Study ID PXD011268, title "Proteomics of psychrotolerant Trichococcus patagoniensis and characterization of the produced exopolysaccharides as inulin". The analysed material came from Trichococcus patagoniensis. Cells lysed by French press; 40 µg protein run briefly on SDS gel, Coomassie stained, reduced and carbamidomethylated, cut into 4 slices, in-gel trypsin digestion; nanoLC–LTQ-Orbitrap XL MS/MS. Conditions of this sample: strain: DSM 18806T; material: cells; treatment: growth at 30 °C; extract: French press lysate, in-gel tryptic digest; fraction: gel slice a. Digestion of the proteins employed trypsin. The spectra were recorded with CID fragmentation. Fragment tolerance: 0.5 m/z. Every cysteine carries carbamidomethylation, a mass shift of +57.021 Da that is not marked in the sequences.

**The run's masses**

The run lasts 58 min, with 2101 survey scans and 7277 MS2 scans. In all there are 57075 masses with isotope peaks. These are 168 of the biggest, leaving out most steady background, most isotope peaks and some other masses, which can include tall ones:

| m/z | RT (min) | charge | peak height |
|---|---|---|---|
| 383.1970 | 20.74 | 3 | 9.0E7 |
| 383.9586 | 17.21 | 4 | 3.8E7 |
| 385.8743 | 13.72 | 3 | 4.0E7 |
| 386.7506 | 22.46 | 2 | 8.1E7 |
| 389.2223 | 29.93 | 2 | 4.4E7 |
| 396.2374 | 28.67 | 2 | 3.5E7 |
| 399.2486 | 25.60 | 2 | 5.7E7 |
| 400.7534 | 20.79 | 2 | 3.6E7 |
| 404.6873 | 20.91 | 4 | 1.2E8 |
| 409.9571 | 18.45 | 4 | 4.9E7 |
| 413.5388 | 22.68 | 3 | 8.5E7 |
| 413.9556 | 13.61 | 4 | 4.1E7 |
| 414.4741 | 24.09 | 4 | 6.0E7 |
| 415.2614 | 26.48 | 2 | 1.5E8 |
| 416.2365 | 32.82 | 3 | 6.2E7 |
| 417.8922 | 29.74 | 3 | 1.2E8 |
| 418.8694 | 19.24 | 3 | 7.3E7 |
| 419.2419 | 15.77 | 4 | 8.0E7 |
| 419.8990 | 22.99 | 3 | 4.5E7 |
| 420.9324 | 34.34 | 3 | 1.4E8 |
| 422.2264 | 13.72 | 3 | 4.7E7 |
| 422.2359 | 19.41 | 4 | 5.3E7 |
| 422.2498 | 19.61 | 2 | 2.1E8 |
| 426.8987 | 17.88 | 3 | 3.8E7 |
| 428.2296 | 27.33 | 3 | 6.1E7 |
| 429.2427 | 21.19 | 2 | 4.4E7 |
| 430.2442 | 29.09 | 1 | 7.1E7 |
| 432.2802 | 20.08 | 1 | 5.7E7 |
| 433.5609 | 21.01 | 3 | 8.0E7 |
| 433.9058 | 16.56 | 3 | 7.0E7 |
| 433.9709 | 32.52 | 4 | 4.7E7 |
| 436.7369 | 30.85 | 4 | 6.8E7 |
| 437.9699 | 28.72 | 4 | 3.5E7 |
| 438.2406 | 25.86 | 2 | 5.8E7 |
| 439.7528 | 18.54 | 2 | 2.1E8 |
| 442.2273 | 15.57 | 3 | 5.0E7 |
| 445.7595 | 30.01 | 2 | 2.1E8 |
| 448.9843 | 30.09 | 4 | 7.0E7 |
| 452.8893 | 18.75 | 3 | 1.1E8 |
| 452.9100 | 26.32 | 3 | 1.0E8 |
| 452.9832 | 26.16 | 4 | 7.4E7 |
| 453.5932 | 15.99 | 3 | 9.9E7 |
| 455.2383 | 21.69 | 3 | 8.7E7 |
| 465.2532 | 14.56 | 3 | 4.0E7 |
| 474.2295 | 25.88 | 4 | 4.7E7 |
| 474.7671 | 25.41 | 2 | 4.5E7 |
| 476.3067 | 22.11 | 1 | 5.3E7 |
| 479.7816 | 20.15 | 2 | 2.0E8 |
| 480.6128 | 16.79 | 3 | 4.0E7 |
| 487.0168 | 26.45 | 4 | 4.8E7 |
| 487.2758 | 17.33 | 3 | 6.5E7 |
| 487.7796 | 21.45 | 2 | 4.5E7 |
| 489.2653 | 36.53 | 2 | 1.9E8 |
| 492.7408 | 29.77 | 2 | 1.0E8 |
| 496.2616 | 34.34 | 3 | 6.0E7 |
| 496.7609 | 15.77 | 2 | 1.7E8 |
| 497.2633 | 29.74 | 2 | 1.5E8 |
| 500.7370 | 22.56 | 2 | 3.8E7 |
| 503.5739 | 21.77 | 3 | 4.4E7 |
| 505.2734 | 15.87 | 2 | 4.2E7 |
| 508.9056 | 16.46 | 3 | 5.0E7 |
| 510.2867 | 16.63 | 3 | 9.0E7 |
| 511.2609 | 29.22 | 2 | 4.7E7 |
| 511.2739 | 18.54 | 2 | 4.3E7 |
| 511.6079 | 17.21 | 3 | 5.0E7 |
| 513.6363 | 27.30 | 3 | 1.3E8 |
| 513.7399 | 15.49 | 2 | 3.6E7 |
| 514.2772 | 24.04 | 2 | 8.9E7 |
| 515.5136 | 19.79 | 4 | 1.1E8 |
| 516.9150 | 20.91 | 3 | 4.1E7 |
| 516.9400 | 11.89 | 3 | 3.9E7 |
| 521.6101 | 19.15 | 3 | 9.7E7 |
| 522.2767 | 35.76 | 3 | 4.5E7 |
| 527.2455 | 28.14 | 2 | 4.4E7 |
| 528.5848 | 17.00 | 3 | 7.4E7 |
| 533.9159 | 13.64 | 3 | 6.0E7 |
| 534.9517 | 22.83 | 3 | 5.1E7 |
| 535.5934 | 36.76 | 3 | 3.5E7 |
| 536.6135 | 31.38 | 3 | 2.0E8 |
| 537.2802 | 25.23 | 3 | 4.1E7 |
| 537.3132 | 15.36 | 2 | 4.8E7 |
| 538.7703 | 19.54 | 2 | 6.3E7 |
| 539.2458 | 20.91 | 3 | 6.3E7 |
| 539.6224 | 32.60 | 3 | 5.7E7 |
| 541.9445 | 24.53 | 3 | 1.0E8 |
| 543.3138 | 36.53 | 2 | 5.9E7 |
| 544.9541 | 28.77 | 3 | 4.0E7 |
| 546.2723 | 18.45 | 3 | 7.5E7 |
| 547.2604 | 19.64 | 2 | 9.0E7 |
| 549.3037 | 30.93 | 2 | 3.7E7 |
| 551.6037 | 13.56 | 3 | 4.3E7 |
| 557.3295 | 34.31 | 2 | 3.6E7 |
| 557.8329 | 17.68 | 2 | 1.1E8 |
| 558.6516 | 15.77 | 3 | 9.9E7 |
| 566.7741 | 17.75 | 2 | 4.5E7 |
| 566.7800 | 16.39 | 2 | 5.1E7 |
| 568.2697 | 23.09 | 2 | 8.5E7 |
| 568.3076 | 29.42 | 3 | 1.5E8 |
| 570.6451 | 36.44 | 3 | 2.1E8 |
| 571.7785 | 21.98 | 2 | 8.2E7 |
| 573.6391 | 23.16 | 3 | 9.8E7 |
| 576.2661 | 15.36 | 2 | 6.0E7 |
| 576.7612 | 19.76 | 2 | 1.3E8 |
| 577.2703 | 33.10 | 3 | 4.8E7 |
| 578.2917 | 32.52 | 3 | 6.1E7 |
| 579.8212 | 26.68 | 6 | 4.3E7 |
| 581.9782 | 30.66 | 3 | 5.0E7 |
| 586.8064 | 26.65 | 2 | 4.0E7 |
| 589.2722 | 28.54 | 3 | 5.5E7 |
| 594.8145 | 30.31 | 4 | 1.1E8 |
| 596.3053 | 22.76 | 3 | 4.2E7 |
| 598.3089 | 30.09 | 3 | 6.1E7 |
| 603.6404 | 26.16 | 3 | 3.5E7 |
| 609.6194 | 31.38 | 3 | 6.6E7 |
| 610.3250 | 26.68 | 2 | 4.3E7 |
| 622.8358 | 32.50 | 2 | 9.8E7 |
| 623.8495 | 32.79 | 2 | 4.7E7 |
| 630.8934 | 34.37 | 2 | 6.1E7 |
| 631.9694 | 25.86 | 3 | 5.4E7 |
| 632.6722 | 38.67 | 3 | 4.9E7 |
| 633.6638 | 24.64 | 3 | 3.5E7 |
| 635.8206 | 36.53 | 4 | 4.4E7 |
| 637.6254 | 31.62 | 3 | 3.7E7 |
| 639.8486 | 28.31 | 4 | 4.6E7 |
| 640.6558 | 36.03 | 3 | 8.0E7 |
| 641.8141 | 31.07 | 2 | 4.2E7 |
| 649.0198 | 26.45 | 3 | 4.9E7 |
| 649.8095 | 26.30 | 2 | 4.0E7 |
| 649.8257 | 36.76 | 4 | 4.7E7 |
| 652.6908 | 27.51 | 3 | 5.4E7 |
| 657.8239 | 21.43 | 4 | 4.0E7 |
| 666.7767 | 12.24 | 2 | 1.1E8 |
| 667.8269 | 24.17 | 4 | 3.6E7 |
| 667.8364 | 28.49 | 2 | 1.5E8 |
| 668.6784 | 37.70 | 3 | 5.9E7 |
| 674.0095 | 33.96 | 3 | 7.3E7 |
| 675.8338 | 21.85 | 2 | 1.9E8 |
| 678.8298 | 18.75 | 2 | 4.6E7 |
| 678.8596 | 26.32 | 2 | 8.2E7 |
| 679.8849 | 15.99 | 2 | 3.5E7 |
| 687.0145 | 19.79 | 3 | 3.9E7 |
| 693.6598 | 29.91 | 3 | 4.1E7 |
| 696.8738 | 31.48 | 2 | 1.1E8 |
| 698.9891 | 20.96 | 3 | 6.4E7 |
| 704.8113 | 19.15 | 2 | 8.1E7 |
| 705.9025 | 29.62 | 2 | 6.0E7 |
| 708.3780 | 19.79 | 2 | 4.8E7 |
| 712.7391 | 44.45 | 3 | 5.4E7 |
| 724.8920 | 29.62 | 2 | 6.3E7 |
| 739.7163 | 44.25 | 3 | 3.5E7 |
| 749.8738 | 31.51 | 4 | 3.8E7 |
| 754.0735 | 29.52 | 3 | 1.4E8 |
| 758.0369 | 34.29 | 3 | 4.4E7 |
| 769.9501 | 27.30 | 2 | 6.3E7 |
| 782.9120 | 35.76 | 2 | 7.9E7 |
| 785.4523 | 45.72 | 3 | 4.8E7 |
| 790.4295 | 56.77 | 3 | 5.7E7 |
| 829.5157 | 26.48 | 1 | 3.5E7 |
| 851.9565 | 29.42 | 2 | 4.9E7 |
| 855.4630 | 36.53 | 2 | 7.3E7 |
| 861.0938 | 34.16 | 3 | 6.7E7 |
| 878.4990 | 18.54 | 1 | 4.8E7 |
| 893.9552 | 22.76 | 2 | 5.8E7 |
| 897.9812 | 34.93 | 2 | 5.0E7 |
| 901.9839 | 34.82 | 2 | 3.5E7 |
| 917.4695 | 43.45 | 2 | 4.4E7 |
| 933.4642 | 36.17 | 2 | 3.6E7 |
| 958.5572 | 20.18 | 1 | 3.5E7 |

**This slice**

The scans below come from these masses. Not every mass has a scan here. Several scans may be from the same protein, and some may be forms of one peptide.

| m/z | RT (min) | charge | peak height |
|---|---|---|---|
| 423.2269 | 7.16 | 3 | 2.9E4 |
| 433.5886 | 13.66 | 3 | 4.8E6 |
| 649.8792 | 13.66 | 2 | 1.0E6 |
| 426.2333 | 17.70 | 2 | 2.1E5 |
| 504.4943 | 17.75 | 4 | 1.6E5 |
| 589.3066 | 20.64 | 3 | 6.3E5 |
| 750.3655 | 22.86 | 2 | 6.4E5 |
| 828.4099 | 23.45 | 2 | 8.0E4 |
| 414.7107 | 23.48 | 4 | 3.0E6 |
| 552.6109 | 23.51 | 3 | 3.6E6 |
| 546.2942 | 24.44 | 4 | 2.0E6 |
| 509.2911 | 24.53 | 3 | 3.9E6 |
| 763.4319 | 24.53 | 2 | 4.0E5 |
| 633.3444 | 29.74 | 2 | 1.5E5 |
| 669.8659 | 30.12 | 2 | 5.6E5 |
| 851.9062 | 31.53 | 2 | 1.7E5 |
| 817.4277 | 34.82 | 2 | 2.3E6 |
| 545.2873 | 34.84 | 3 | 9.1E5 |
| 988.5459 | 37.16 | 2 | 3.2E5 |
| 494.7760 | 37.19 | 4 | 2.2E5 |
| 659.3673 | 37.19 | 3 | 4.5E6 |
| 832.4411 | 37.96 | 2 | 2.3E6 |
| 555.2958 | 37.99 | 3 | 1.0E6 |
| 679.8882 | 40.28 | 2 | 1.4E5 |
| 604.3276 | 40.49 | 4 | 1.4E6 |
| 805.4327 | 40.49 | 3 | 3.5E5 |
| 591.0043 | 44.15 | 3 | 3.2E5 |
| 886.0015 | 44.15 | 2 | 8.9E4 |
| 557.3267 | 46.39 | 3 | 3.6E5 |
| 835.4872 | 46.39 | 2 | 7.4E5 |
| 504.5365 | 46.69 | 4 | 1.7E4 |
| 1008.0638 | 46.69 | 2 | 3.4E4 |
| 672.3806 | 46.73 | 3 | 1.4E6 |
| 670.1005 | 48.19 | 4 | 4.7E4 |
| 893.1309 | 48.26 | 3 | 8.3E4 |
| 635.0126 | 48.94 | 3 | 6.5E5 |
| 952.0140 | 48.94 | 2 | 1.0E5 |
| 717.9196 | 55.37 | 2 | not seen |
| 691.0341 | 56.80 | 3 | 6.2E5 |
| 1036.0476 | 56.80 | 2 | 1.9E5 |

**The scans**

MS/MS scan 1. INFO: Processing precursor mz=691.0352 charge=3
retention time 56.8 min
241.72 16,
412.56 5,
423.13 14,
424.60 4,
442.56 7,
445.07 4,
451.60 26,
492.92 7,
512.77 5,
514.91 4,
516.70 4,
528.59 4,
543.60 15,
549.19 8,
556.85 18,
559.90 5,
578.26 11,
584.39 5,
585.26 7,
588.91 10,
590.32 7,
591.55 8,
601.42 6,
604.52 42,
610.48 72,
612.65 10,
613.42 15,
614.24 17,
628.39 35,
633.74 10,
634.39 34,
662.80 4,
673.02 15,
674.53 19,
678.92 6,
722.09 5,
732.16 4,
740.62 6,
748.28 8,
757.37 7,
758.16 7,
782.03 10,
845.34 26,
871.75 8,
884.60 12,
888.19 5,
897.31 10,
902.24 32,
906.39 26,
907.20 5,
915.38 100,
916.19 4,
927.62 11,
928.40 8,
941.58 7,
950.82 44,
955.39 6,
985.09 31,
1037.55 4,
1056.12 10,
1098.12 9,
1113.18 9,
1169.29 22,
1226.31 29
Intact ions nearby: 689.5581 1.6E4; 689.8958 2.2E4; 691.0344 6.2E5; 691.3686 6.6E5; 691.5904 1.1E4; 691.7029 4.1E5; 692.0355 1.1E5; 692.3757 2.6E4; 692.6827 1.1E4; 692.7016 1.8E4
Best hit: GLAPFAEWLLAGPTGGSVEAK
Estimated probability: 90%
From: S1 motif domain-containing protein (C8U37_10567, A0A2T5IMY0)
Assignments:
* 845.34 = y9
* 423.13 = y9^2
* 902.24 = y10
* 451.60 = y10^2
* 543.60 = y12^2
* 915.38 = y18^2
* 950.82 = y19^2
* 241.72 = b3
* 556.85 = b6
* 985.09 = b9
* 1098.12 = b10
* 1169.29 = b11
* 585.26 = b11^2
* 1226.31 = b12
* 613.42 = b12^2
* 927.62 = b19^2
* 514.91 = y5-H2O
* 442.56 = y10-H2O^2
* 906.39 = y18-H2O^2
* 604.52 = b12-H2O^2
* 732.16 = b15-H2O^2

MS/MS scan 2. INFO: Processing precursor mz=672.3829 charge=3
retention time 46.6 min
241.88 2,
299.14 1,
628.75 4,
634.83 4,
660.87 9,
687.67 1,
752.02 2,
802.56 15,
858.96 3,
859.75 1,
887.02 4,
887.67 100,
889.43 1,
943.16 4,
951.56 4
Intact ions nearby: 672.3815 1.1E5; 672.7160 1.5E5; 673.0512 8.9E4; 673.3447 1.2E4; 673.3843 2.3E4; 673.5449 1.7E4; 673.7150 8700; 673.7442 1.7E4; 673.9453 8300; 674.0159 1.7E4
Best hit: IQGITEQILTEALMQAKK
Estimated probability: 90%
From: Polyribonucleotide nucleotidyltransferase (pnp, A0A2T5IRH4)
Assignments:
* 752.02 = y13^2
* 802.56 = y14^2
* 858.96 = y15^2
* 887.67 = y16^2
* 951.56 = y17^2
* 634.83 = y17^3
* 299.14 = b3
* 628.75 = y17-H2O^3

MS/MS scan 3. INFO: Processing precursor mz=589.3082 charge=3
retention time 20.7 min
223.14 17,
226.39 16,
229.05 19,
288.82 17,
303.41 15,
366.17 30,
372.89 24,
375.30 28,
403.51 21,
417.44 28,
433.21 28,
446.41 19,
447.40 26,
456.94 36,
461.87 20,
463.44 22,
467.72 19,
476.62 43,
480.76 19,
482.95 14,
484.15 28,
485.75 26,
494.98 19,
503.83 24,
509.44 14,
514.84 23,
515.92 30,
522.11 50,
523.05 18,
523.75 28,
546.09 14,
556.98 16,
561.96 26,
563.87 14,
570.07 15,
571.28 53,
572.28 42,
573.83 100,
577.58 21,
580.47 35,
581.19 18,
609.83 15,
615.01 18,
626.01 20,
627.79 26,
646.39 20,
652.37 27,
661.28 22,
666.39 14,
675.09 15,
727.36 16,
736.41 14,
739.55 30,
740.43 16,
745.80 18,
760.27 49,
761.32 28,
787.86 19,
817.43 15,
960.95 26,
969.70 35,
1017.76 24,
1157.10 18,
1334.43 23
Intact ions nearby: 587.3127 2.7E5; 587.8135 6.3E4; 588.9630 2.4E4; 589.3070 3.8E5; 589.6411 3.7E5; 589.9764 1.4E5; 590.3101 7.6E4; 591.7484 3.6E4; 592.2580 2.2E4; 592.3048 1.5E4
Best hit: YRKEATGSLDEVEIR
Estimated probability: 98%
From: S1 motif domain-containing protein (C8U37_10567, A0A2T5IMY0)
Assignments:
* 417.44 = y3
* 760.27 = y6
* 480.76 = y8^2
* 509.44 = y9^2
* 375.30 = b6^2
* 447.40 = b8^2
* 503.83 = b9^2
* 626.01 = b11^2
* 739.55 = b13^2
* 494.98 = b9-H2O^2
* 666.39 = b12-H2O^2
* 761.32 = y6 M+1

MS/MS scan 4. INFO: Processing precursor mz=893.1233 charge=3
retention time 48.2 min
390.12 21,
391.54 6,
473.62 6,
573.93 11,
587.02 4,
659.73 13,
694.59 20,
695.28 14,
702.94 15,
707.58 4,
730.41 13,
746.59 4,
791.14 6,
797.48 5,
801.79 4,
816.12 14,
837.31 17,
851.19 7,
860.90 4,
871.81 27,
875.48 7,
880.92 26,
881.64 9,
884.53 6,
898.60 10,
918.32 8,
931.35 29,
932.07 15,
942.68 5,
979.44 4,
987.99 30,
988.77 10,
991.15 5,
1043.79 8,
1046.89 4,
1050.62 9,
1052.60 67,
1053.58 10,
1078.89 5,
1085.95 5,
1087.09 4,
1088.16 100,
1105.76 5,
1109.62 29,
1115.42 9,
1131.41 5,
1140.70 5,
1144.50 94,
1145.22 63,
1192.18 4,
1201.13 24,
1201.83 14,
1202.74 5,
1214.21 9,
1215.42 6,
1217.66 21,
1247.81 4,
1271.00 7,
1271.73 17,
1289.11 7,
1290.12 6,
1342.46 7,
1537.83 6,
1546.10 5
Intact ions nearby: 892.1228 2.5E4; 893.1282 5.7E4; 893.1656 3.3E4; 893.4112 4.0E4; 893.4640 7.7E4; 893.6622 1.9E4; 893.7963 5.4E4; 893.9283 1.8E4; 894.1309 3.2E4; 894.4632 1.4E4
Best hit: M[+15.9949]EILAELTSTIAAPREELSQYAPK
Estimated probability: 90%
From: Polyribonucleotide nucleotidyltransferase (pnp, A0A2T5IRH4)
Assignments:
* 694.59 = y12^2
* 730.41 = y13^2
* 837.31 = y15^2
* 880.92 = y16^2
* 931.35 = y17^2
* 987.99 = y18^2
* 1052.60 = y19^2
* 1088.16 = y20^2
* 1144.50 = y21^2
* 1201.13 = y22^2
* 390.12 = b3
* 573.93 = b5
* 702.94 = b6
* 816.12 = b7
* 1217.66 = b22^2
* 1078.89 = y20-H2O^2
* 1342.46 = b13-H2O
* 871.81 = b16^2 or y16-H2O^2
* 1043.79 = y19-NH3^2 or y19-H2O^2

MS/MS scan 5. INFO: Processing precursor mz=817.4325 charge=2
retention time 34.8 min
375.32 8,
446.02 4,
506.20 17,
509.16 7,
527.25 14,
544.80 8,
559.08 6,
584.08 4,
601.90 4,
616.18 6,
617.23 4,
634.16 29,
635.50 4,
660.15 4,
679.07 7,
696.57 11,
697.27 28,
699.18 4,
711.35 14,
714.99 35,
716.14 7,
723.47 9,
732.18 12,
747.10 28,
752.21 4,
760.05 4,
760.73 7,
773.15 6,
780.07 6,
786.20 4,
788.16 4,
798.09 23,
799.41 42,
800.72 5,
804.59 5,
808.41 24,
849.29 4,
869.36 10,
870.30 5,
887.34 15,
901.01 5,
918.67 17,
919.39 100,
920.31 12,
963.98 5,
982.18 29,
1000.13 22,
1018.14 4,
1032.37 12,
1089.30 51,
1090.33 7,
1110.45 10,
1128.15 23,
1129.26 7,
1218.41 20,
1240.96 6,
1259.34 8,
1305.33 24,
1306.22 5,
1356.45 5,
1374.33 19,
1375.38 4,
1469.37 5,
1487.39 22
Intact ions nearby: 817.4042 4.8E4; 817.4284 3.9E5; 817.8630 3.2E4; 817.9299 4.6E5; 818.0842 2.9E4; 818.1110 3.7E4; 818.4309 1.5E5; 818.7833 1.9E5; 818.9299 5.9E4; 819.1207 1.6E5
Best hit: VAGTSEGITALQMDIK
Estimated probability: 99%
From: Polyribonucleotide nucleotidyltransferase (pnp, A0A2T5IRH4)
Assignments:
* 506.20 = y4
* 634.16 = y5
* 747.10 = y6
* 919.39 = y8
* 1032.37 = y9
* 1089.30 = y10
* 1218.41 = y11
* 1305.33 = y12
* 732.18 = y14^2
* 601.90 = b7
* 714.99 = b8
* 887.34 = b10
* 1000.13 = b11
* 1128.15 = b12
* 1259.34 = b13
* 1374.33 = b14
* 1487.39 = b15
* 584.08 = b7-H2O
* 798.09 = b9-H2O
* 982.18 = b11-H2O
* 1110.45 = b12-H2O
* 1356.45 = b14-H2O
* 1469.37 = b15-H2O
* 788.16 = a9
* 808.41 = precursor-H2O^2
* 716.14 = b8 M+1
* 920.31 = y8 M+1
* 1090.33 = y10 M+1
* 1129.26 = b12 M+1
* 1306.22 = y12 M+1
* 1375.38 = b14 M+1

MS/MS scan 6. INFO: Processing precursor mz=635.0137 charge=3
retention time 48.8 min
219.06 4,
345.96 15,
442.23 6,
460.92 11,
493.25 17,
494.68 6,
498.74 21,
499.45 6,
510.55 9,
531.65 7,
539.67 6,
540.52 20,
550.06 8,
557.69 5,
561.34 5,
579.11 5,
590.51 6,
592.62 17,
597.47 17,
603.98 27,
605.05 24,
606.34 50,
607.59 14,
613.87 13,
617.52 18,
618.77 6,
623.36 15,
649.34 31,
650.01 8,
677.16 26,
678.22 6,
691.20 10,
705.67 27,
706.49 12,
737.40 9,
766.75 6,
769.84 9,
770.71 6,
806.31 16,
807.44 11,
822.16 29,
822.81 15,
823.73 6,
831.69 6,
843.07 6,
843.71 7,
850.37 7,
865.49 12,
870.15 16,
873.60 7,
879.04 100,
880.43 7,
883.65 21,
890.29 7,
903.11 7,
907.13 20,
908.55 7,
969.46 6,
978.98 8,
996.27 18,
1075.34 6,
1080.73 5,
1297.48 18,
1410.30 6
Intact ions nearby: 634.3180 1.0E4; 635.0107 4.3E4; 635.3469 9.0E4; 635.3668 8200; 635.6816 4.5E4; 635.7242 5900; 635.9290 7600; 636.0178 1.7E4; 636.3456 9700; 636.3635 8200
Best hit: IQGITEQILTEALM[+15.9949]QAK
Estimated probability: 99%
From: Polyribonucleotide nucleotidyltransferase (pnp, A0A2T5IRH4)
Assignments:
* 345.96 = y3
* 493.25 = y4
* 606.34 = y5
* 677.16 = y6
* 806.31 = y7
* 907.13 = y8
* 510.55 = y9^2
* 442.23 = b8^2
* 996.27 = b9
* 498.74 = b9^2
* 613.87 = b11^2
* 1297.48 = b12
* 649.34 = b12^2
* 705.67 = b13^2
* 879.04 = b16^2
* 890.29 = y8-NH3
* 737.40 = y13-H2O^2
* 678.22 = y6 M+1
* 807.44 = y7 M+1

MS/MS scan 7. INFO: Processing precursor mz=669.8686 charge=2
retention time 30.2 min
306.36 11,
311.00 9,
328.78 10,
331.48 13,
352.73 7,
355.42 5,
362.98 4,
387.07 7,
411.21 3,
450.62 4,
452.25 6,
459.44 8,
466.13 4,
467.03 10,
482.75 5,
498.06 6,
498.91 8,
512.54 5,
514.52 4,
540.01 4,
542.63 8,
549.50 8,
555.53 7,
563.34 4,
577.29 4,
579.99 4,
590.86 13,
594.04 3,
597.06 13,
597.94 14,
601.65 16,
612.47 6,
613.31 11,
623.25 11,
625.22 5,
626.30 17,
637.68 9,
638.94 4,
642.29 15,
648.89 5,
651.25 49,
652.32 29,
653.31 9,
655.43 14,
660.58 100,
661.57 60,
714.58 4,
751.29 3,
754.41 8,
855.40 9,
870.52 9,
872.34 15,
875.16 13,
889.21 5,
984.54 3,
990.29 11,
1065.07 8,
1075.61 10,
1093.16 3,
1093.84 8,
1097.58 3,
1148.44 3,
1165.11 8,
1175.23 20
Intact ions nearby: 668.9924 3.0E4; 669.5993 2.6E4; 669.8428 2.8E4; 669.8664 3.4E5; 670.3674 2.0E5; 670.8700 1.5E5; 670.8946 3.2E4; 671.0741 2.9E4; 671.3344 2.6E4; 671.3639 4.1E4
Best hit: QIIEELTHEVK
Estimated probability: 99%
From: Polyribonucleotide nucleotidyltransferase (pnp, A0A2T5IRH4)
Assignments:
* 855.40 = y7
* 984.54 = y8
* 1097.58 = y9
* 549.50 = y9^2
* 466.13 = b4-H2O
* 1075.61 = b9-H2O
* 597.06 = b10^2 or y10-H2O^2
* 613.31 = y5 or b5
* 660.58 = precursor-H2O^2

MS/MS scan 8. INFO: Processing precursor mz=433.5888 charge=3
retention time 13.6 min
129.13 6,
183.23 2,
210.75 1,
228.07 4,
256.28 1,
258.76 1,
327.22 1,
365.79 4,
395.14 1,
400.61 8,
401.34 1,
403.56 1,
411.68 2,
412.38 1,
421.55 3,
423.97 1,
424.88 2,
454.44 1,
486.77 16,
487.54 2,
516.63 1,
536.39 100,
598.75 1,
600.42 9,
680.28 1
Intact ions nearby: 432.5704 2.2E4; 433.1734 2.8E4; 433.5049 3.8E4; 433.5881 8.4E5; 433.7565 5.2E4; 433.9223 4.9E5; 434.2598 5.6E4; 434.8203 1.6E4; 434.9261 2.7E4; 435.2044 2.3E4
Best hit: VKVIEVDRQGR
Estimated probability: 99%
From: Polyribonucleotide nucleotidyltransferase (pnp, A0A2T5IRH4)
Assignments:
* 365.79 = y6^2
* 486.77 = y8^2
* 536.39 = y9^2
* 600.42 = y10^2
* 400.61 = y10^3
* 228.07 = b2

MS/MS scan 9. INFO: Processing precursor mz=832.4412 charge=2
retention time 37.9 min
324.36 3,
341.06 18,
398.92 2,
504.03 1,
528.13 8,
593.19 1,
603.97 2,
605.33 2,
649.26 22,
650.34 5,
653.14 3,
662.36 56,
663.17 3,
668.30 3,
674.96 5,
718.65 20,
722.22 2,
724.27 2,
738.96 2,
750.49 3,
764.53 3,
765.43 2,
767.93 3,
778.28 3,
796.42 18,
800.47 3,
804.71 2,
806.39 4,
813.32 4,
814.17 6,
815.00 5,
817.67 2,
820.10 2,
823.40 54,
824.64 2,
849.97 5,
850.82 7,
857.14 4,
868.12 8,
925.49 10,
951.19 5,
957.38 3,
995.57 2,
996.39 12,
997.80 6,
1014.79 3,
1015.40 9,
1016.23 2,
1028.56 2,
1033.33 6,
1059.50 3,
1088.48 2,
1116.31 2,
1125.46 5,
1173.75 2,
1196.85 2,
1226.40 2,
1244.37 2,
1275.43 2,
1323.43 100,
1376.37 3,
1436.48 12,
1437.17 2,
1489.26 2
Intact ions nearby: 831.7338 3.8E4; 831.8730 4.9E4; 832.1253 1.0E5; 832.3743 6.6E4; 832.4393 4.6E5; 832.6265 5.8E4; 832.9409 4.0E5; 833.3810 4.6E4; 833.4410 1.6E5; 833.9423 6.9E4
Best hit: QVIPTEAEFPYTIR
Estimated probability: 99%
From: Polyribonucleotide nucleotidyltransferase (pnp, A0A2T5IRH4)
Assignments:
* 649.26 = y5
* 796.42 = y6
* 925.49 = y7
* 996.39 = y8
* 1125.46 = y9
* 1226.40 = y10
* 1323.43 = y11
* 662.36 = y11^2
* 1436.48 = y12
* 718.65 = y12^2
* 341.06 = b3
* 668.30 = b6
* 1015.40 = b9
* 1275.43 = b11
* 1376.37 = b12
* 778.28 = y6-H2O
* 823.40 = precursor-H2O^2
* 1016.23 = b9 M+1

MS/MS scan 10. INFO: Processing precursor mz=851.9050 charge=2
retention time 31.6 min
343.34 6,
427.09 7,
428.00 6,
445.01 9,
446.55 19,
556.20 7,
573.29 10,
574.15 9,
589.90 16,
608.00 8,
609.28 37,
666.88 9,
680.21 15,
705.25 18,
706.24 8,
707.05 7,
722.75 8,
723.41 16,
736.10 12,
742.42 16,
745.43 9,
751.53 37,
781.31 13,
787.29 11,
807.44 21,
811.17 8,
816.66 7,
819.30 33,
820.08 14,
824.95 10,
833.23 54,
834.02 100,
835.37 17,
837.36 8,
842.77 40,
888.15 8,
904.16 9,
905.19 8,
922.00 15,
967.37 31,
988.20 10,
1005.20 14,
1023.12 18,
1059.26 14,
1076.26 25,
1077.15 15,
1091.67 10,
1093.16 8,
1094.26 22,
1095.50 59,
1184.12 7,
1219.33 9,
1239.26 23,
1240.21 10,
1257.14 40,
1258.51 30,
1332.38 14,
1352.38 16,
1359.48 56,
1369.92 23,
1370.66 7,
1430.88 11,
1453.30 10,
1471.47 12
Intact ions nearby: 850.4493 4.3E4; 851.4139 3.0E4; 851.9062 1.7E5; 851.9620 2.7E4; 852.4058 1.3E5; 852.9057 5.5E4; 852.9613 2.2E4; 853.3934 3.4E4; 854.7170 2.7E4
Best hit: SNAATYQDATAYLTGR
Estimated probability: 99%
From: Peptidoglycan hydrolase (C8U37_109147, A0A2T5IKN3)
Assignments:
* 609.28 = y5
* 680.21 = y6
* 781.31 = y7
* 967.37 = y9
* 1095.50 = y10
* 1258.51 = y11
* 1359.48 = y12
* 751.53 = y14^2
* 445.01 = b5
* 608.00 = b6
* 736.10 = b7
* 1023.12 = b10
* 1094.26 = b11
* 1257.14 = b12
* 1370.66 = b13
* 1471.47 = b14
* 835.37 = y8-NH3
* 427.09 = b5-H2O
* 833.23 = b8-H2O
* 904.16 = b9-H2O
* 1005.20 = b10-H2O
* 1076.26 = b11-H2O
* 1239.26 = b12-H2O
* 1352.38 = b13-H2O
* 842.77 = precursor-H2O^2
* 1077.15 = b11-H2O M+1
* 1240.21 = b12-H2O M+1

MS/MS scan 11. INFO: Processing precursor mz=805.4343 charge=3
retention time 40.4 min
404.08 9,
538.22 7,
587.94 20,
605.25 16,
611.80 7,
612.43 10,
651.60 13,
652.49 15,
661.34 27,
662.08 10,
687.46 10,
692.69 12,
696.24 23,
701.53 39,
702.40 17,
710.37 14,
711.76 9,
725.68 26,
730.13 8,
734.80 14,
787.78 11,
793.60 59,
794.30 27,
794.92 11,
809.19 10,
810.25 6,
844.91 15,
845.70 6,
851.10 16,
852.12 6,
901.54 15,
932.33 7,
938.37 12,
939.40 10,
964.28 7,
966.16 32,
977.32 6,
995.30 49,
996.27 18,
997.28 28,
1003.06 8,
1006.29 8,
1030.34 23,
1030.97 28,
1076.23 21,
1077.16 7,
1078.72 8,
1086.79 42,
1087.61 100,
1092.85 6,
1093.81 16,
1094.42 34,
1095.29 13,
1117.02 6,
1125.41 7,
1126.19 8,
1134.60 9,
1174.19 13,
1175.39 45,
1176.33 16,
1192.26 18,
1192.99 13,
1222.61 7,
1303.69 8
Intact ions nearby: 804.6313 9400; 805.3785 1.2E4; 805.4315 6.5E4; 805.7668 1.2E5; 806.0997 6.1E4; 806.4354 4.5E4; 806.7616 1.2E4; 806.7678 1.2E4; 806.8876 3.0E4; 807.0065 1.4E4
Best hit: QIIEELTHEVKVGEIYEGTVK
Estimated probability: 99%
From: Polyribonucleotide nucleotidyltransferase (pnp, A0A2T5IRH4)
Assignments:
* 404.08 = y4
* 696.24 = y6
* 809.19 = y7
* 938.37 = y8
* 995.30 = y9
* 1094.42 = y10
* 1222.61 = y11
* 611.80 = y11^2
* 725.68 = y13^2
* 844.91 = y15^2
* 901.54 = y16^2
* 966.16 = y17^2
* 1030.97 = y18^2
* 687.46 = y18^3
* 1086.79 = y19^2
* 964.28 = b8
* 710.37 = b12^2
* 977.32 = y9-H2O
* 701.53 = b12-H2O^2
* 932.33 = b16-H2O^2
* 1125.41 = b20-H2O^2
* 661.34 = y12^2 or b11^2
* 794.30 = y14^2 or b14-H2O^2
* 1134.60 = b20^2 or y20-H2O^2
* 996.27 = y9 M+1
* 1095.29 = y10 M+1

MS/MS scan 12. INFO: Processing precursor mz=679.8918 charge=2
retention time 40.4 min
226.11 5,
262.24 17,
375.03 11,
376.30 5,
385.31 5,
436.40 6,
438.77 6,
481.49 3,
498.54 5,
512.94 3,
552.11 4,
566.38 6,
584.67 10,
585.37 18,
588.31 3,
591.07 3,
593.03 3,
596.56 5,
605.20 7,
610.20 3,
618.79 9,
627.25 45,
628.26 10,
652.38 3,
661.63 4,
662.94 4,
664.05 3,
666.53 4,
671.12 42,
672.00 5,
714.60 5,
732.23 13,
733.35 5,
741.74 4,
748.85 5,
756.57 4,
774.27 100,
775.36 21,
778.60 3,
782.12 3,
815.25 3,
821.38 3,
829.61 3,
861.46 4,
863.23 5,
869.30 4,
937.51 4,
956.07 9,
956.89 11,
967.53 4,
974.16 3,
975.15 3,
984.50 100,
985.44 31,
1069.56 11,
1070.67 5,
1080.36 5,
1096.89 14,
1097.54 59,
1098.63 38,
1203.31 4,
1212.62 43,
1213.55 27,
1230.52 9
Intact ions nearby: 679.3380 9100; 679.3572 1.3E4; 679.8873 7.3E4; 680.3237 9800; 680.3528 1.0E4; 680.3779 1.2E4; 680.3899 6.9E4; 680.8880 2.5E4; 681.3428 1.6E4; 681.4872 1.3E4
Best hit: RVEIEFPILDK
Estimated probability: 99%
From: Polyphosphate kinase (ppk, A0A2T5IBN3)
Assignments:
* 262.24 = y2
* 375.03 = y3
* 585.37 = y5
* 732.23 = y6
* 861.46 = y7
* 385.31 = b3
* 627.25 = b5
* 774.27 = b6
* 984.50 = b8
* 1097.54 = b9
* 1212.62 = b10
* 610.20 = b5-NH3
* 967.53 = b8-NH3
* 1069.56 = a9
* 671.12 = precursor-H2O^2
* 628.26 = b5 M+1
* 733.35 = y6 M+1
* 775.36 = b6 M+1
* 985.44 = b8 M+1
* 1098.63 = b9 M+1
* 1213.55 = b10 M+1

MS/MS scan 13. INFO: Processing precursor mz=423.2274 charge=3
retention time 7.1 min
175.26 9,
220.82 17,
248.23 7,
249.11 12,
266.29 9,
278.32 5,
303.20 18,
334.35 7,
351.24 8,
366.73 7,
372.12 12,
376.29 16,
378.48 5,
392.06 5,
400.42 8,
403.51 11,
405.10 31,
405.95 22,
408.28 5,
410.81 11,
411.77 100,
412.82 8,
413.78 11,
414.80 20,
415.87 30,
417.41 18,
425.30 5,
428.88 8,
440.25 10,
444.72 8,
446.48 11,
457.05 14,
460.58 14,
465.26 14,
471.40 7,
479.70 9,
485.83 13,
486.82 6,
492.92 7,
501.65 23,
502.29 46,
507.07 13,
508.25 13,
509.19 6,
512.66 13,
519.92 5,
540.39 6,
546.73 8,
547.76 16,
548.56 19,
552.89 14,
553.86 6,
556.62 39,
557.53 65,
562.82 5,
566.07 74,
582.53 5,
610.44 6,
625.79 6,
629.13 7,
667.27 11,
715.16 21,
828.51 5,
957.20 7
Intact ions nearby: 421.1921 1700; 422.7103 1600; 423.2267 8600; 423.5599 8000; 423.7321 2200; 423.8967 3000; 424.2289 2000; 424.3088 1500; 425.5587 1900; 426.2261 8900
Best hit: HQYATNLHKR
Estimated probability: 99%
From: S1 motif domain-containing protein (C8U37_10567, A0A2T5IMY0)
Assignments:
* 303.20 = y2
* 440.25 = y3
* 220.82 = y3^2
* 667.27 = y5
* 334.35 = y5^2
* 501.65 = y8^2
* 566.07 = y9^2
* 428.88 = b3
* 715.16 = b6
* 414.80 = b7^2
* 547.76 = b9^2
* 417.41 = precursor-H2O^3

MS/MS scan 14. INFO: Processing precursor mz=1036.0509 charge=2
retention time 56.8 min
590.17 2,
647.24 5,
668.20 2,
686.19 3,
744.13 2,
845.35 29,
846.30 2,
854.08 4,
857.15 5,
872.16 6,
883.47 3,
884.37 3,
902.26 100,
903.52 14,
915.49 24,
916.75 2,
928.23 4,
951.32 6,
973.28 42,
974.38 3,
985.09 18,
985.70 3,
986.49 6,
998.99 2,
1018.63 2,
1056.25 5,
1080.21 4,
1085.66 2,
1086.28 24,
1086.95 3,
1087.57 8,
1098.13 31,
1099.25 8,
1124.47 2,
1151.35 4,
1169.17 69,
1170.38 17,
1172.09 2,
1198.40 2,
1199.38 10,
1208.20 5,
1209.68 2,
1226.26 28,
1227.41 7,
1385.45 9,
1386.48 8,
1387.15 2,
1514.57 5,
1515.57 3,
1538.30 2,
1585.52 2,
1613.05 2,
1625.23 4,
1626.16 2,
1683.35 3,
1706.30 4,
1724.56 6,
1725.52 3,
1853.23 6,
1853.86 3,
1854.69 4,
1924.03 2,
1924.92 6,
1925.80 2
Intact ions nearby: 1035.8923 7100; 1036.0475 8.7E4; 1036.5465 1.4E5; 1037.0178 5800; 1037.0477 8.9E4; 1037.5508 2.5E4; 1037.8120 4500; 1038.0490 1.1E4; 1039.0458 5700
Same neutral mass as scan 1, in a different charge state and at about the same time. Recurring here: that scan's b9, b10, b11, b12, y9, y10 and y18^2.
Best hit: GLAPFAEWLLAGPTGGSVEAK
Estimated probability: 99%
From: S1 motif domain-containing protein (C8U37_10567, A0A2T5IMY0)
Assignments:
* 647.24 = y7
* 845.35 = y9
* 902.26 = y10
* 973.28 = y11
* 1086.28 = y12
* 1199.38 = y13
* 1385.45 = y14
* 1514.57 = y15
* 915.49 = y18^2
* 686.19 = b7
* 872.16 = b8
* 985.09 = b9
* 1098.13 = b10
* 1169.17 = b11
* 1226.26 = b12
* 1724.56 = b18
* 1853.86 = b19
* 1924.92 = b20
* 884.37 = y10-H2O
* 854.08 = b8-H2O
* 1080.21 = b10-H2O
* 1151.35 = b11-H2O
* 846.30 = y9 M+1
* 974.38 = y11 M+1
* 1099.25 = b10 M+1
* 1227.41 = b12 M+1
* 1386.48 = y14 M+1
* 1515.57 = y15 M+1
* 1725.52 = b18 M+1
* 1925.80 = b20 M+1

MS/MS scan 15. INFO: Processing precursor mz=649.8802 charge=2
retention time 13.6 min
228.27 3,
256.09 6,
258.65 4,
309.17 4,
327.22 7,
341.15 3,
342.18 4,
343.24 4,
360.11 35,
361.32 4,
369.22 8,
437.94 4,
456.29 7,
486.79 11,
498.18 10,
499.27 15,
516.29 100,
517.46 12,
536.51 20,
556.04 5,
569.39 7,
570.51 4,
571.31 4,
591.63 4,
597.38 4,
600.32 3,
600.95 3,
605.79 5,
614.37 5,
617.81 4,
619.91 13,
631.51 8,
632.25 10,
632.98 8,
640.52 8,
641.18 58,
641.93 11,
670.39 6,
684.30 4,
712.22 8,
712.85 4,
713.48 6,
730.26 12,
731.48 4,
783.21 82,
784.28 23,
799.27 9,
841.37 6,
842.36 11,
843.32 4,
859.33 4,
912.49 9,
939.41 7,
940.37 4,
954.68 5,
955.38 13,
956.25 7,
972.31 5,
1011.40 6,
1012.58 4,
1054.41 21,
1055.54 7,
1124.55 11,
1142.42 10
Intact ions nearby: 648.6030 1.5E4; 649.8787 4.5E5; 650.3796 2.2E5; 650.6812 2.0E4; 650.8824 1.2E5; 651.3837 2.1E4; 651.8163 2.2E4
Same neutral mass as scan 8, in a different charge state and at about the same time. Recurring here: scan 8's b2, y8^2, y9^2 and y10^2.
Best hit: VKVIEVDRQGR
Estimated probability: 99%
From: Polyribonucleotide nucleotidyltransferase (pnp, A0A2T5IRH4)
Assignments:
* 360.11 = y3
* 516.29 = y4
* 730.26 = y6
* 859.33 = y7
* 972.31 = y8
* 486.79 = y8^2
* 536.51 = y9^2
* 600.32 = y10^2
* 228.27 = b2
* 327.22 = b3
* 569.39 = b5
* 783.21 = b7
* 939.41 = b8
* 1124.55 = b10
* 342.18 = y3-H2O
* 343.24 = y3-NH3
* 498.18 = y4-H2O
* 499.27 = y4-NH3
* 614.37 = y5-NH3
* 712.22 = y6-H2O
* 841.37 = y7-H2O
* 842.36 = y7-NH3
* 955.38 = y8-NH3
* 1054.41 = y9-NH3
* 309.17 = b3-H2O
* 641.18 = precursor-H2O^2
* 517.46 = y4 M+1
* 784.28 = b7 M+1
* 843.32 = y7-NH3 M+1
* 940.37 = b8 M+1
* 956.25 = y8-NH3 M+1
* 1055.54 = y9-NH3 M+1

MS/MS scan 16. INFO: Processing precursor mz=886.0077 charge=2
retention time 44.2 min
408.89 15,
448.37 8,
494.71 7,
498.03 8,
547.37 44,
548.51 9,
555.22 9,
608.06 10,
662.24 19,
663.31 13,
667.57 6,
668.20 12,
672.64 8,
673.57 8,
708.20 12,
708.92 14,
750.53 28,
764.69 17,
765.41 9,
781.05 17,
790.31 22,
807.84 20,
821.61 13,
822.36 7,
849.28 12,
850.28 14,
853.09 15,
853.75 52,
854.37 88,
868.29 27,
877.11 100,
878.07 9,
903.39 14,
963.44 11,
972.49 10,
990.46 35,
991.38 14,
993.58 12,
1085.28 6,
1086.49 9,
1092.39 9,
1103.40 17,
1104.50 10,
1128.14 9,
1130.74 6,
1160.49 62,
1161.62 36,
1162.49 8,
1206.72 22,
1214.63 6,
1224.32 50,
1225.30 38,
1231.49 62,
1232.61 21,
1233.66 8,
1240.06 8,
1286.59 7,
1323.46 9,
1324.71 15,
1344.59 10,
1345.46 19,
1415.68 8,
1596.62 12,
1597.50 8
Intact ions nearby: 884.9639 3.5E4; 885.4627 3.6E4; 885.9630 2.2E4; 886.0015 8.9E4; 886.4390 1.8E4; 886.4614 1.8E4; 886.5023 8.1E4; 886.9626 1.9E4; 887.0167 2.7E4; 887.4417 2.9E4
Best hit: ELLALAGLSLKDVGTDR
Estimated probability: 99%
From: S1 motif domain-containing protein (C8U37_10567, A0A2T5IMY0)
Assignments:
* 448.37 = y4
* 547.37 = y5
* 662.24 = y6
* 790.31 = y7
* 903.39 = y8
* 990.46 = y9
* 1103.40 = y10
* 1160.49 = y11
* 1231.49 = y12
* 1344.59 = y13
* 672.64 = y13^2
* 1415.68 = y14
* 708.20 = y14^2
* 821.61 = y16^2
* 668.20 = b7
* 868.29 = b9
* 555.22 = b11^2
* 1224.32 = b12
* 1323.46 = b13
* 1596.62 = b16
* 1085.28 = y10-H2O
* 1086.49 = y10-NH3
* 1214.63 = y12-NH3
* 850.28 = b9-H2O
* 963.44 = b10-H2O
* 1092.39 = b11-NH3
* 877.11 = precursor-H2O^2
* 548.51 = y5 M+1
* 991.38 = y9 M+1
* 1104.50 = y10 M+1
* 1161.62 = y11 M+1
* 1225.30 = b12 M+1
* 1232.61 = y12 M+1
* 1597.50 = b16 M+1

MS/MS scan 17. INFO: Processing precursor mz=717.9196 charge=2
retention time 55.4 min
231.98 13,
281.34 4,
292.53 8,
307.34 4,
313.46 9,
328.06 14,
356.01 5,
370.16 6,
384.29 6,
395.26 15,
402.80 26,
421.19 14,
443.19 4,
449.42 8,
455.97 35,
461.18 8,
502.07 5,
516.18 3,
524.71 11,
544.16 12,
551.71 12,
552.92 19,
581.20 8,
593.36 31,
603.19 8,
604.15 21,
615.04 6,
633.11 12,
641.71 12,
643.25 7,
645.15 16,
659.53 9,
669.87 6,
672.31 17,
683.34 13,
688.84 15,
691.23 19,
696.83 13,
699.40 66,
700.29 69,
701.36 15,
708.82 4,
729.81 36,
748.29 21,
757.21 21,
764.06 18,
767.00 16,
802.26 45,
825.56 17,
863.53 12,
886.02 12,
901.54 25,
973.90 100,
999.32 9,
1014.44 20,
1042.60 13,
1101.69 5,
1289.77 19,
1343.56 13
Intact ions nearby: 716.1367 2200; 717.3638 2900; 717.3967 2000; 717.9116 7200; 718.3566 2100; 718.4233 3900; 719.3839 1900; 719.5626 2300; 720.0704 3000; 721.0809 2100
Best hit: YGISLVDLLSLNK
Estimated probability: 99%
From: Peptidoglycan hydrolase (C8U37_109147, A0A2T5IKN3)
Assignments:
* 461.18 = y4
* 802.26 = y7
* 901.54 = y8
* 1014.44 = y9
* 1101.69 = y10
* 421.19 = b4
* 633.11 = b6
* 748.29 = b7
* 356.01 = y3-H2O
* 443.19 = y4-H2O
* 516.18 = b5-H2O
* 708.82 = precursor-H2O^2

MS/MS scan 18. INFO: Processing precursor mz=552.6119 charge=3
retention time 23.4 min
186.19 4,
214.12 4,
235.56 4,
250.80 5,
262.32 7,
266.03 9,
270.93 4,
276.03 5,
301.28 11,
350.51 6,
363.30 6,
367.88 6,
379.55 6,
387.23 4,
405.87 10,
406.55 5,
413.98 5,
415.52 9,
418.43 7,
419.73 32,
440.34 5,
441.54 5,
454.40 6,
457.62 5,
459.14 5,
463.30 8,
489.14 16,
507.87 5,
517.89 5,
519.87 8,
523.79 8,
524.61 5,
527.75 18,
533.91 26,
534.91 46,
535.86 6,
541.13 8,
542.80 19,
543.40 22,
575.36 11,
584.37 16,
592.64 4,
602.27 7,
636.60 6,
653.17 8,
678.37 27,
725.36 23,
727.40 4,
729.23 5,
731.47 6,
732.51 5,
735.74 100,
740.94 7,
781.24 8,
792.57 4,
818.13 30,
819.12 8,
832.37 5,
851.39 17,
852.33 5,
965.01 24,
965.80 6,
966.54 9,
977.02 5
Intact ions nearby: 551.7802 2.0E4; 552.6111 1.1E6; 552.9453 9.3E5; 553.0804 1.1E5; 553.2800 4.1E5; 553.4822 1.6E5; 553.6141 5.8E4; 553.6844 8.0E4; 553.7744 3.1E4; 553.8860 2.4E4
Best hit: GKDGMVHISELANER
Estimated probability: 99%
From: Polyribonucleotide nucleotidyltransferase (pnp, A0A2T5IRH4)
Assignments:
* 602.27 = y5
* 818.13 = y7
* 534.91 = y9^2
* 678.37 = y12^2
* 735.74 = y13^2
* 533.91 = y14^3
* 186.19 = b2
* 301.28 = b3
* 725.36 = b7
* 363.30 = b7^2
* 419.73 = b8^2
* 463.30 = b9^2
* 527.75 = b10^2
* 489.14 = y4 or b5
* 575.36 = b11-H2O^2 or y10-H2O^2
* 584.37 = y10^2 or b11^2
* 819.12 = y7 M+1

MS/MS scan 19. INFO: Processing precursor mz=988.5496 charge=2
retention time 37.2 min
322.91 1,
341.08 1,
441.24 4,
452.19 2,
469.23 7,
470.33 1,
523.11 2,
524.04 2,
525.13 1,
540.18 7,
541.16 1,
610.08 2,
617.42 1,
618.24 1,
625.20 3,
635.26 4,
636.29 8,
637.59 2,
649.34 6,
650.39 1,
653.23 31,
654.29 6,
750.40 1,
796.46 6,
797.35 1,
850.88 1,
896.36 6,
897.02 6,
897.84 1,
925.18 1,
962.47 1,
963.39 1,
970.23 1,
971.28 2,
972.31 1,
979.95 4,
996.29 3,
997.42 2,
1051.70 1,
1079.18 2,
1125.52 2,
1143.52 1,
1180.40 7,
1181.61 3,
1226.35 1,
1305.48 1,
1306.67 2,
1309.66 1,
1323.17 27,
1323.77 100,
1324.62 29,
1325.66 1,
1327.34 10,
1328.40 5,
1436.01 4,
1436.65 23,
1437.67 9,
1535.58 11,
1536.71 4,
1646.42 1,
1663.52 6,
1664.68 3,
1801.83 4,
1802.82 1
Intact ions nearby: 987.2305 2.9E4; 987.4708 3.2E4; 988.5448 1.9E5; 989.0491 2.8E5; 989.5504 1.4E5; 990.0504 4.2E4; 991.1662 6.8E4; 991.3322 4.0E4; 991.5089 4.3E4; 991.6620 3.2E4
Relative to scan 9, this peptide measures about 312.22 Da heavier. The peaks in common include that scan's y5, y6, y8, y9, y11 and y12. Moved by the same mass: that scan's b3 to 653.23 (b6 here), b9 to 1327.34 (b12 here).
Best hit: ALKQVIPTEAEFPYTIR
Estimated probability: 99%
From: Polyribonucleotide nucleotidyltransferase (pnp, A0A2T5IRH4)
Assignments:
* 649.34 = y5
* 796.46 = y6
* 996.29 = y8
* 1125.52 = y9
* 1323.77 = y11
* 1436.65 = y12
* 1535.58 = y13
* 1663.52 = y14
* 896.36 = y15^2
* 441.24 = b4
* 540.18 = b5
* 653.23 = b6
* 1180.40 = b11
* 1327.34 = b12
* 1801.83 = b16
* 523.11 = b5-NH3
* 635.26 = b6-H2O
* 636.29 = b6-NH3
* 625.20 = a6
* 541.16 = b5 M+1
* 650.39 = y5 M+1
* 654.29 = b6 M+1
* 797.35 = y6 M+1
* 997.42 = y8 M+1
* 1324.62 = y11 M+1
* 1328.40 = b12 M+1
* 1437.67 = y12 M+1
* 1536.71 = y13 M+1
* 1664.68 = y14 M+1
* 1802.82 = b16 M+1

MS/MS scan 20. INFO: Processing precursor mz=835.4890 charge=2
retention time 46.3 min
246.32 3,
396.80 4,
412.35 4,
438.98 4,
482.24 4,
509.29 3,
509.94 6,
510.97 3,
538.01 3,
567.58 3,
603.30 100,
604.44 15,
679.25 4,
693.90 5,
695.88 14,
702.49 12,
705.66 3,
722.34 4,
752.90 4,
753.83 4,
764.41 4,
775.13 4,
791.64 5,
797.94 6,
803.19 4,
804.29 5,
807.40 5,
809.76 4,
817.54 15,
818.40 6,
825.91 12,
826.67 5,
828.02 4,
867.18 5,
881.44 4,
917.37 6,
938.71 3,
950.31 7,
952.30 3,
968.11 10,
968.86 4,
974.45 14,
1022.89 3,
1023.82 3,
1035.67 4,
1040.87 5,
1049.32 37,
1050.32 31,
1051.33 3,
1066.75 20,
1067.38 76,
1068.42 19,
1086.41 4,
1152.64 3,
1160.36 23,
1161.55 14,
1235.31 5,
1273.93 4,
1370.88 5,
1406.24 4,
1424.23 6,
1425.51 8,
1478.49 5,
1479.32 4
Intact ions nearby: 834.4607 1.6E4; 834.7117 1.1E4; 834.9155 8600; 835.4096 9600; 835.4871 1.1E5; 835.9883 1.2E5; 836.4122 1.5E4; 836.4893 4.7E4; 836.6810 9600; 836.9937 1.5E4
Best hit: VLALLGEGNTVPFIAR
Estimated probability: 99%
From: S1 motif domain-containing protein (C8U37_10567, A0A2T5IMY0)
Assignments:
* 603.30 = y5
* 702.49 = y6
* 803.19 = y7
* 917.37 = y8
* 974.45 = y9
* 1160.36 = y11
* 693.90 = y13^2
* 867.18 = b9
* 968.11 = b10
* 1067.38 = b11
* 1086.41 = y10-NH3
* 950.31 = b10-H2O
* 1049.32 = b11-H2O
* 482.24 = a5
* 604.44 = y5 M+1
* 1050.32 = b11-H2O M+1
* 1068.42 = b11 M+1
* 1161.55 = y11 M+1

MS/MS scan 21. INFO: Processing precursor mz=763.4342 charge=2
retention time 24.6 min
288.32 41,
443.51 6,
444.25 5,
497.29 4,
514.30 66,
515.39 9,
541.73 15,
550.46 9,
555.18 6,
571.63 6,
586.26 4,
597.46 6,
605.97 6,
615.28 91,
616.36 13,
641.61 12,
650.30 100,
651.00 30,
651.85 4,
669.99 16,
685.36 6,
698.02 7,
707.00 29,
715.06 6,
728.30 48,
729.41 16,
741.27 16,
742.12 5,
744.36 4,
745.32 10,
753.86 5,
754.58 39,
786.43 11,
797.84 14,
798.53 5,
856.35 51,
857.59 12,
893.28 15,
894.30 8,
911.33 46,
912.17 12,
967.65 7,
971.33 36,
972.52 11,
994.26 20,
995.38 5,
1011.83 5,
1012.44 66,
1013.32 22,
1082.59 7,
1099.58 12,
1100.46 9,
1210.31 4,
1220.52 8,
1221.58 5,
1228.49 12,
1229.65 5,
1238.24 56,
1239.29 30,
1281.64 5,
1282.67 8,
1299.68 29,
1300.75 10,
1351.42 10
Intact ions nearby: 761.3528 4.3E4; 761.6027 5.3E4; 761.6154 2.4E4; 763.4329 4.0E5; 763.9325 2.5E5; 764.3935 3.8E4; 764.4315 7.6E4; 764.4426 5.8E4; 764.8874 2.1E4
Best hit: IIAEQDKLTPELR
Estimated probability: 99%
From: S1 motif domain-containing protein (C8U37_10567, A0A2T5IMY0)
Assignments:
* 288.32 = y2
* 514.30 = y4
* 615.28 = y5
* 728.30 = y6
* 856.35 = y7
* 971.33 = y8
* 1099.58 = y9
* 550.46 = y9^2
* 1228.49 = y10
* 1299.68 = y11
* 650.30 = y11^2
* 707.00 = y12^2
* 555.18 = b5
* 669.99 = b6
* 798.53 = b7
* 911.33 = b8
* 1012.44 = b9
* 1351.42 = b12
* 497.29 = y4-NH3
* 1082.59 = y9-NH3
* 1281.64 = y11-H2O
* 1282.67 = y11-NH3
* 893.28 = b8-H2O
* 994.26 = b9-H2O
* 1220.52 = b11-H2O
* 754.58 = precursor-H2O^2
* 515.39 = y4 M+1
* 616.36 = y5 M+1
* 729.41 = y6 M+1
* 912.17 = b8 M+1
* 972.52 = y8 M+1
* 1013.32 = b9 M+1
* 1100.46 = y9 M+1
* 1229.65 = y10 M+1
* 1300.75 = y11 M+1

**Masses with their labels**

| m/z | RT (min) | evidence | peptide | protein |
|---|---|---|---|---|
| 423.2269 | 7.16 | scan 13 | HQYATNLHKR | S1 motif domain-containing protein (A0A2T5IMY0) |
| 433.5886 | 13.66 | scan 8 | VKVIEVDRQGR | pnp |
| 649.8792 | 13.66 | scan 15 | VKVIEVDRQGR | pnp |
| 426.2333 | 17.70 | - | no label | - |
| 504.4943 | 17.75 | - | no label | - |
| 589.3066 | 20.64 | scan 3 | YRKEATGSLDEVEIR | S1 motif domain-containing protein (A0A2T5IMY0) |
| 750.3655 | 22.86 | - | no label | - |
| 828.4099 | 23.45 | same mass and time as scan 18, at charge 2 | GKDGMVHISELANER | pnp |
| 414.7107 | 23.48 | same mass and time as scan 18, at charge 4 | GKDGMVHISELANER | pnp |
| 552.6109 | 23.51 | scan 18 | GKDGMVHISELANER | pnp |
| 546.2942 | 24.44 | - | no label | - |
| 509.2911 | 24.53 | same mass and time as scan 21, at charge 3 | IIAEQDKLTPELR | S1 motif domain-containing protein (A0A2T5IMY0) |
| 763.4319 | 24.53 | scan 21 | IIAEQDKLTPELR | S1 motif domain-containing protein (A0A2T5IMY0) |
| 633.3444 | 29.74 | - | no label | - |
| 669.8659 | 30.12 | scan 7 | QIIEELTHEVK | pnp |
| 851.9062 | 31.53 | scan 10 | SNAATYQDATAYLTGR | Peptidoglycan hydrolase (A0A2T5IKN3) |
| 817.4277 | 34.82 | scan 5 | VAGTSEGITALQMDIK | pnp |
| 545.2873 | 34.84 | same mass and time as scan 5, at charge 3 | VAGTSEGITALQMDIK | pnp |
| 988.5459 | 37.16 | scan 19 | ALKQVIPTEAEFPYTIR | pnp |
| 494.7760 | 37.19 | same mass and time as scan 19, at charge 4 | ALKQVIPTEAEFPYTIR | pnp |
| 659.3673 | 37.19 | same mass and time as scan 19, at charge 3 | ALKQVIPTEAEFPYTIR | pnp |
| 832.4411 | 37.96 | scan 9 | QVIPTEAEFPYTIR | pnp |
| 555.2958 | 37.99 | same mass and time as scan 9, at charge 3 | QVIPTEAEFPYTIR | pnp |
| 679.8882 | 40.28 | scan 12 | RVEIEFPILDK | ppk |
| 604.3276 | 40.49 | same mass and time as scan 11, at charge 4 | QIIEELTHEVKVGEIYEGTVK | pnp |
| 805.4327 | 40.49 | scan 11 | QIIEELTHEVKVGEIYEGTVK | pnp |
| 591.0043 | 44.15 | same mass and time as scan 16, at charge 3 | ELLALAGLSLKDVGTDR | S1 motif domain-containing protein (A0A2T5IMY0) |
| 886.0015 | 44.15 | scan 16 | ELLALAGLSLKDVGTDR | S1 motif domain-containing protein (A0A2T5IMY0) |
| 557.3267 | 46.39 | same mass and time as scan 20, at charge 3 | VLALLGEGNTVPFIAR | S1 motif domain-containing protein (A0A2T5IMY0) |
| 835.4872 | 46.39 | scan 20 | VLALLGEGNTVPFIAR | S1 motif domain-containing protein (A0A2T5IMY0) |
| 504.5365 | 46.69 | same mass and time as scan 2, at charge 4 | IQGITEQILTEALMQAKK | pnp |
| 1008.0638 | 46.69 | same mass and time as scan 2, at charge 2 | IQGITEQILTEALMQAKK | pnp |
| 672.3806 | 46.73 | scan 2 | IQGITEQILTEALMQAKK | pnp |
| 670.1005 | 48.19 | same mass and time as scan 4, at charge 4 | M[+15.9949]EILAELTSTIAAPREELSQYAPK | pnp |
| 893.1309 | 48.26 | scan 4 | M[+15.9949]EILAELTSTIAAPREELSQYAPK | pnp |
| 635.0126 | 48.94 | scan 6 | IQGITEQILTEALM[+15.9949]QAK | pnp |
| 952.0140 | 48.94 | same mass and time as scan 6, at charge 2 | IQGITEQILTEALM[+15.9949]QAK | pnp |
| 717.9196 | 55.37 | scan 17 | YGISLVDLLSLNK | Peptidoglycan hydrolase (A0A2T5IKN3) |
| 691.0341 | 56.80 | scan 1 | GLAPFAEWLLAGPTGGSVEAK | S1 motif domain-containing protein (A0A2T5IMY0) |
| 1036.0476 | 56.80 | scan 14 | GLAPFAEWLLAGPTGGSVEAK | S1 motif domain-containing protein (A0A2T5IMY0) |

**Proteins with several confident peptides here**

- Scans 1, 3, 13, 14, 16, 20 and 21: 6 peptides of S1 motif domain-containing protein (C8U37_10567, A0A2T5IMY0). These scans cover residues 28-58, 64-73, 80-92, 126-146 and 577-593 of its 725 residues.
- Scans 2, 4, 5, 6, 7, 8, 9, 11, 15, 18 and 19: 10 peptides of Polyribonucleotide nucleotidyltransferase (pnp, A0A2T5IRH4). These scans cover residues 414-430, 499-532, 535-558, 614-634, 648-662 and 678-688 of its 702 residues.
- Scans 10 and 17: 2 peptides of Peptidoglycan hydrolase (C8U37_109147, A0A2T5IKN3). These scans cover residues 183-198 and 315-327 of its 1036 residues.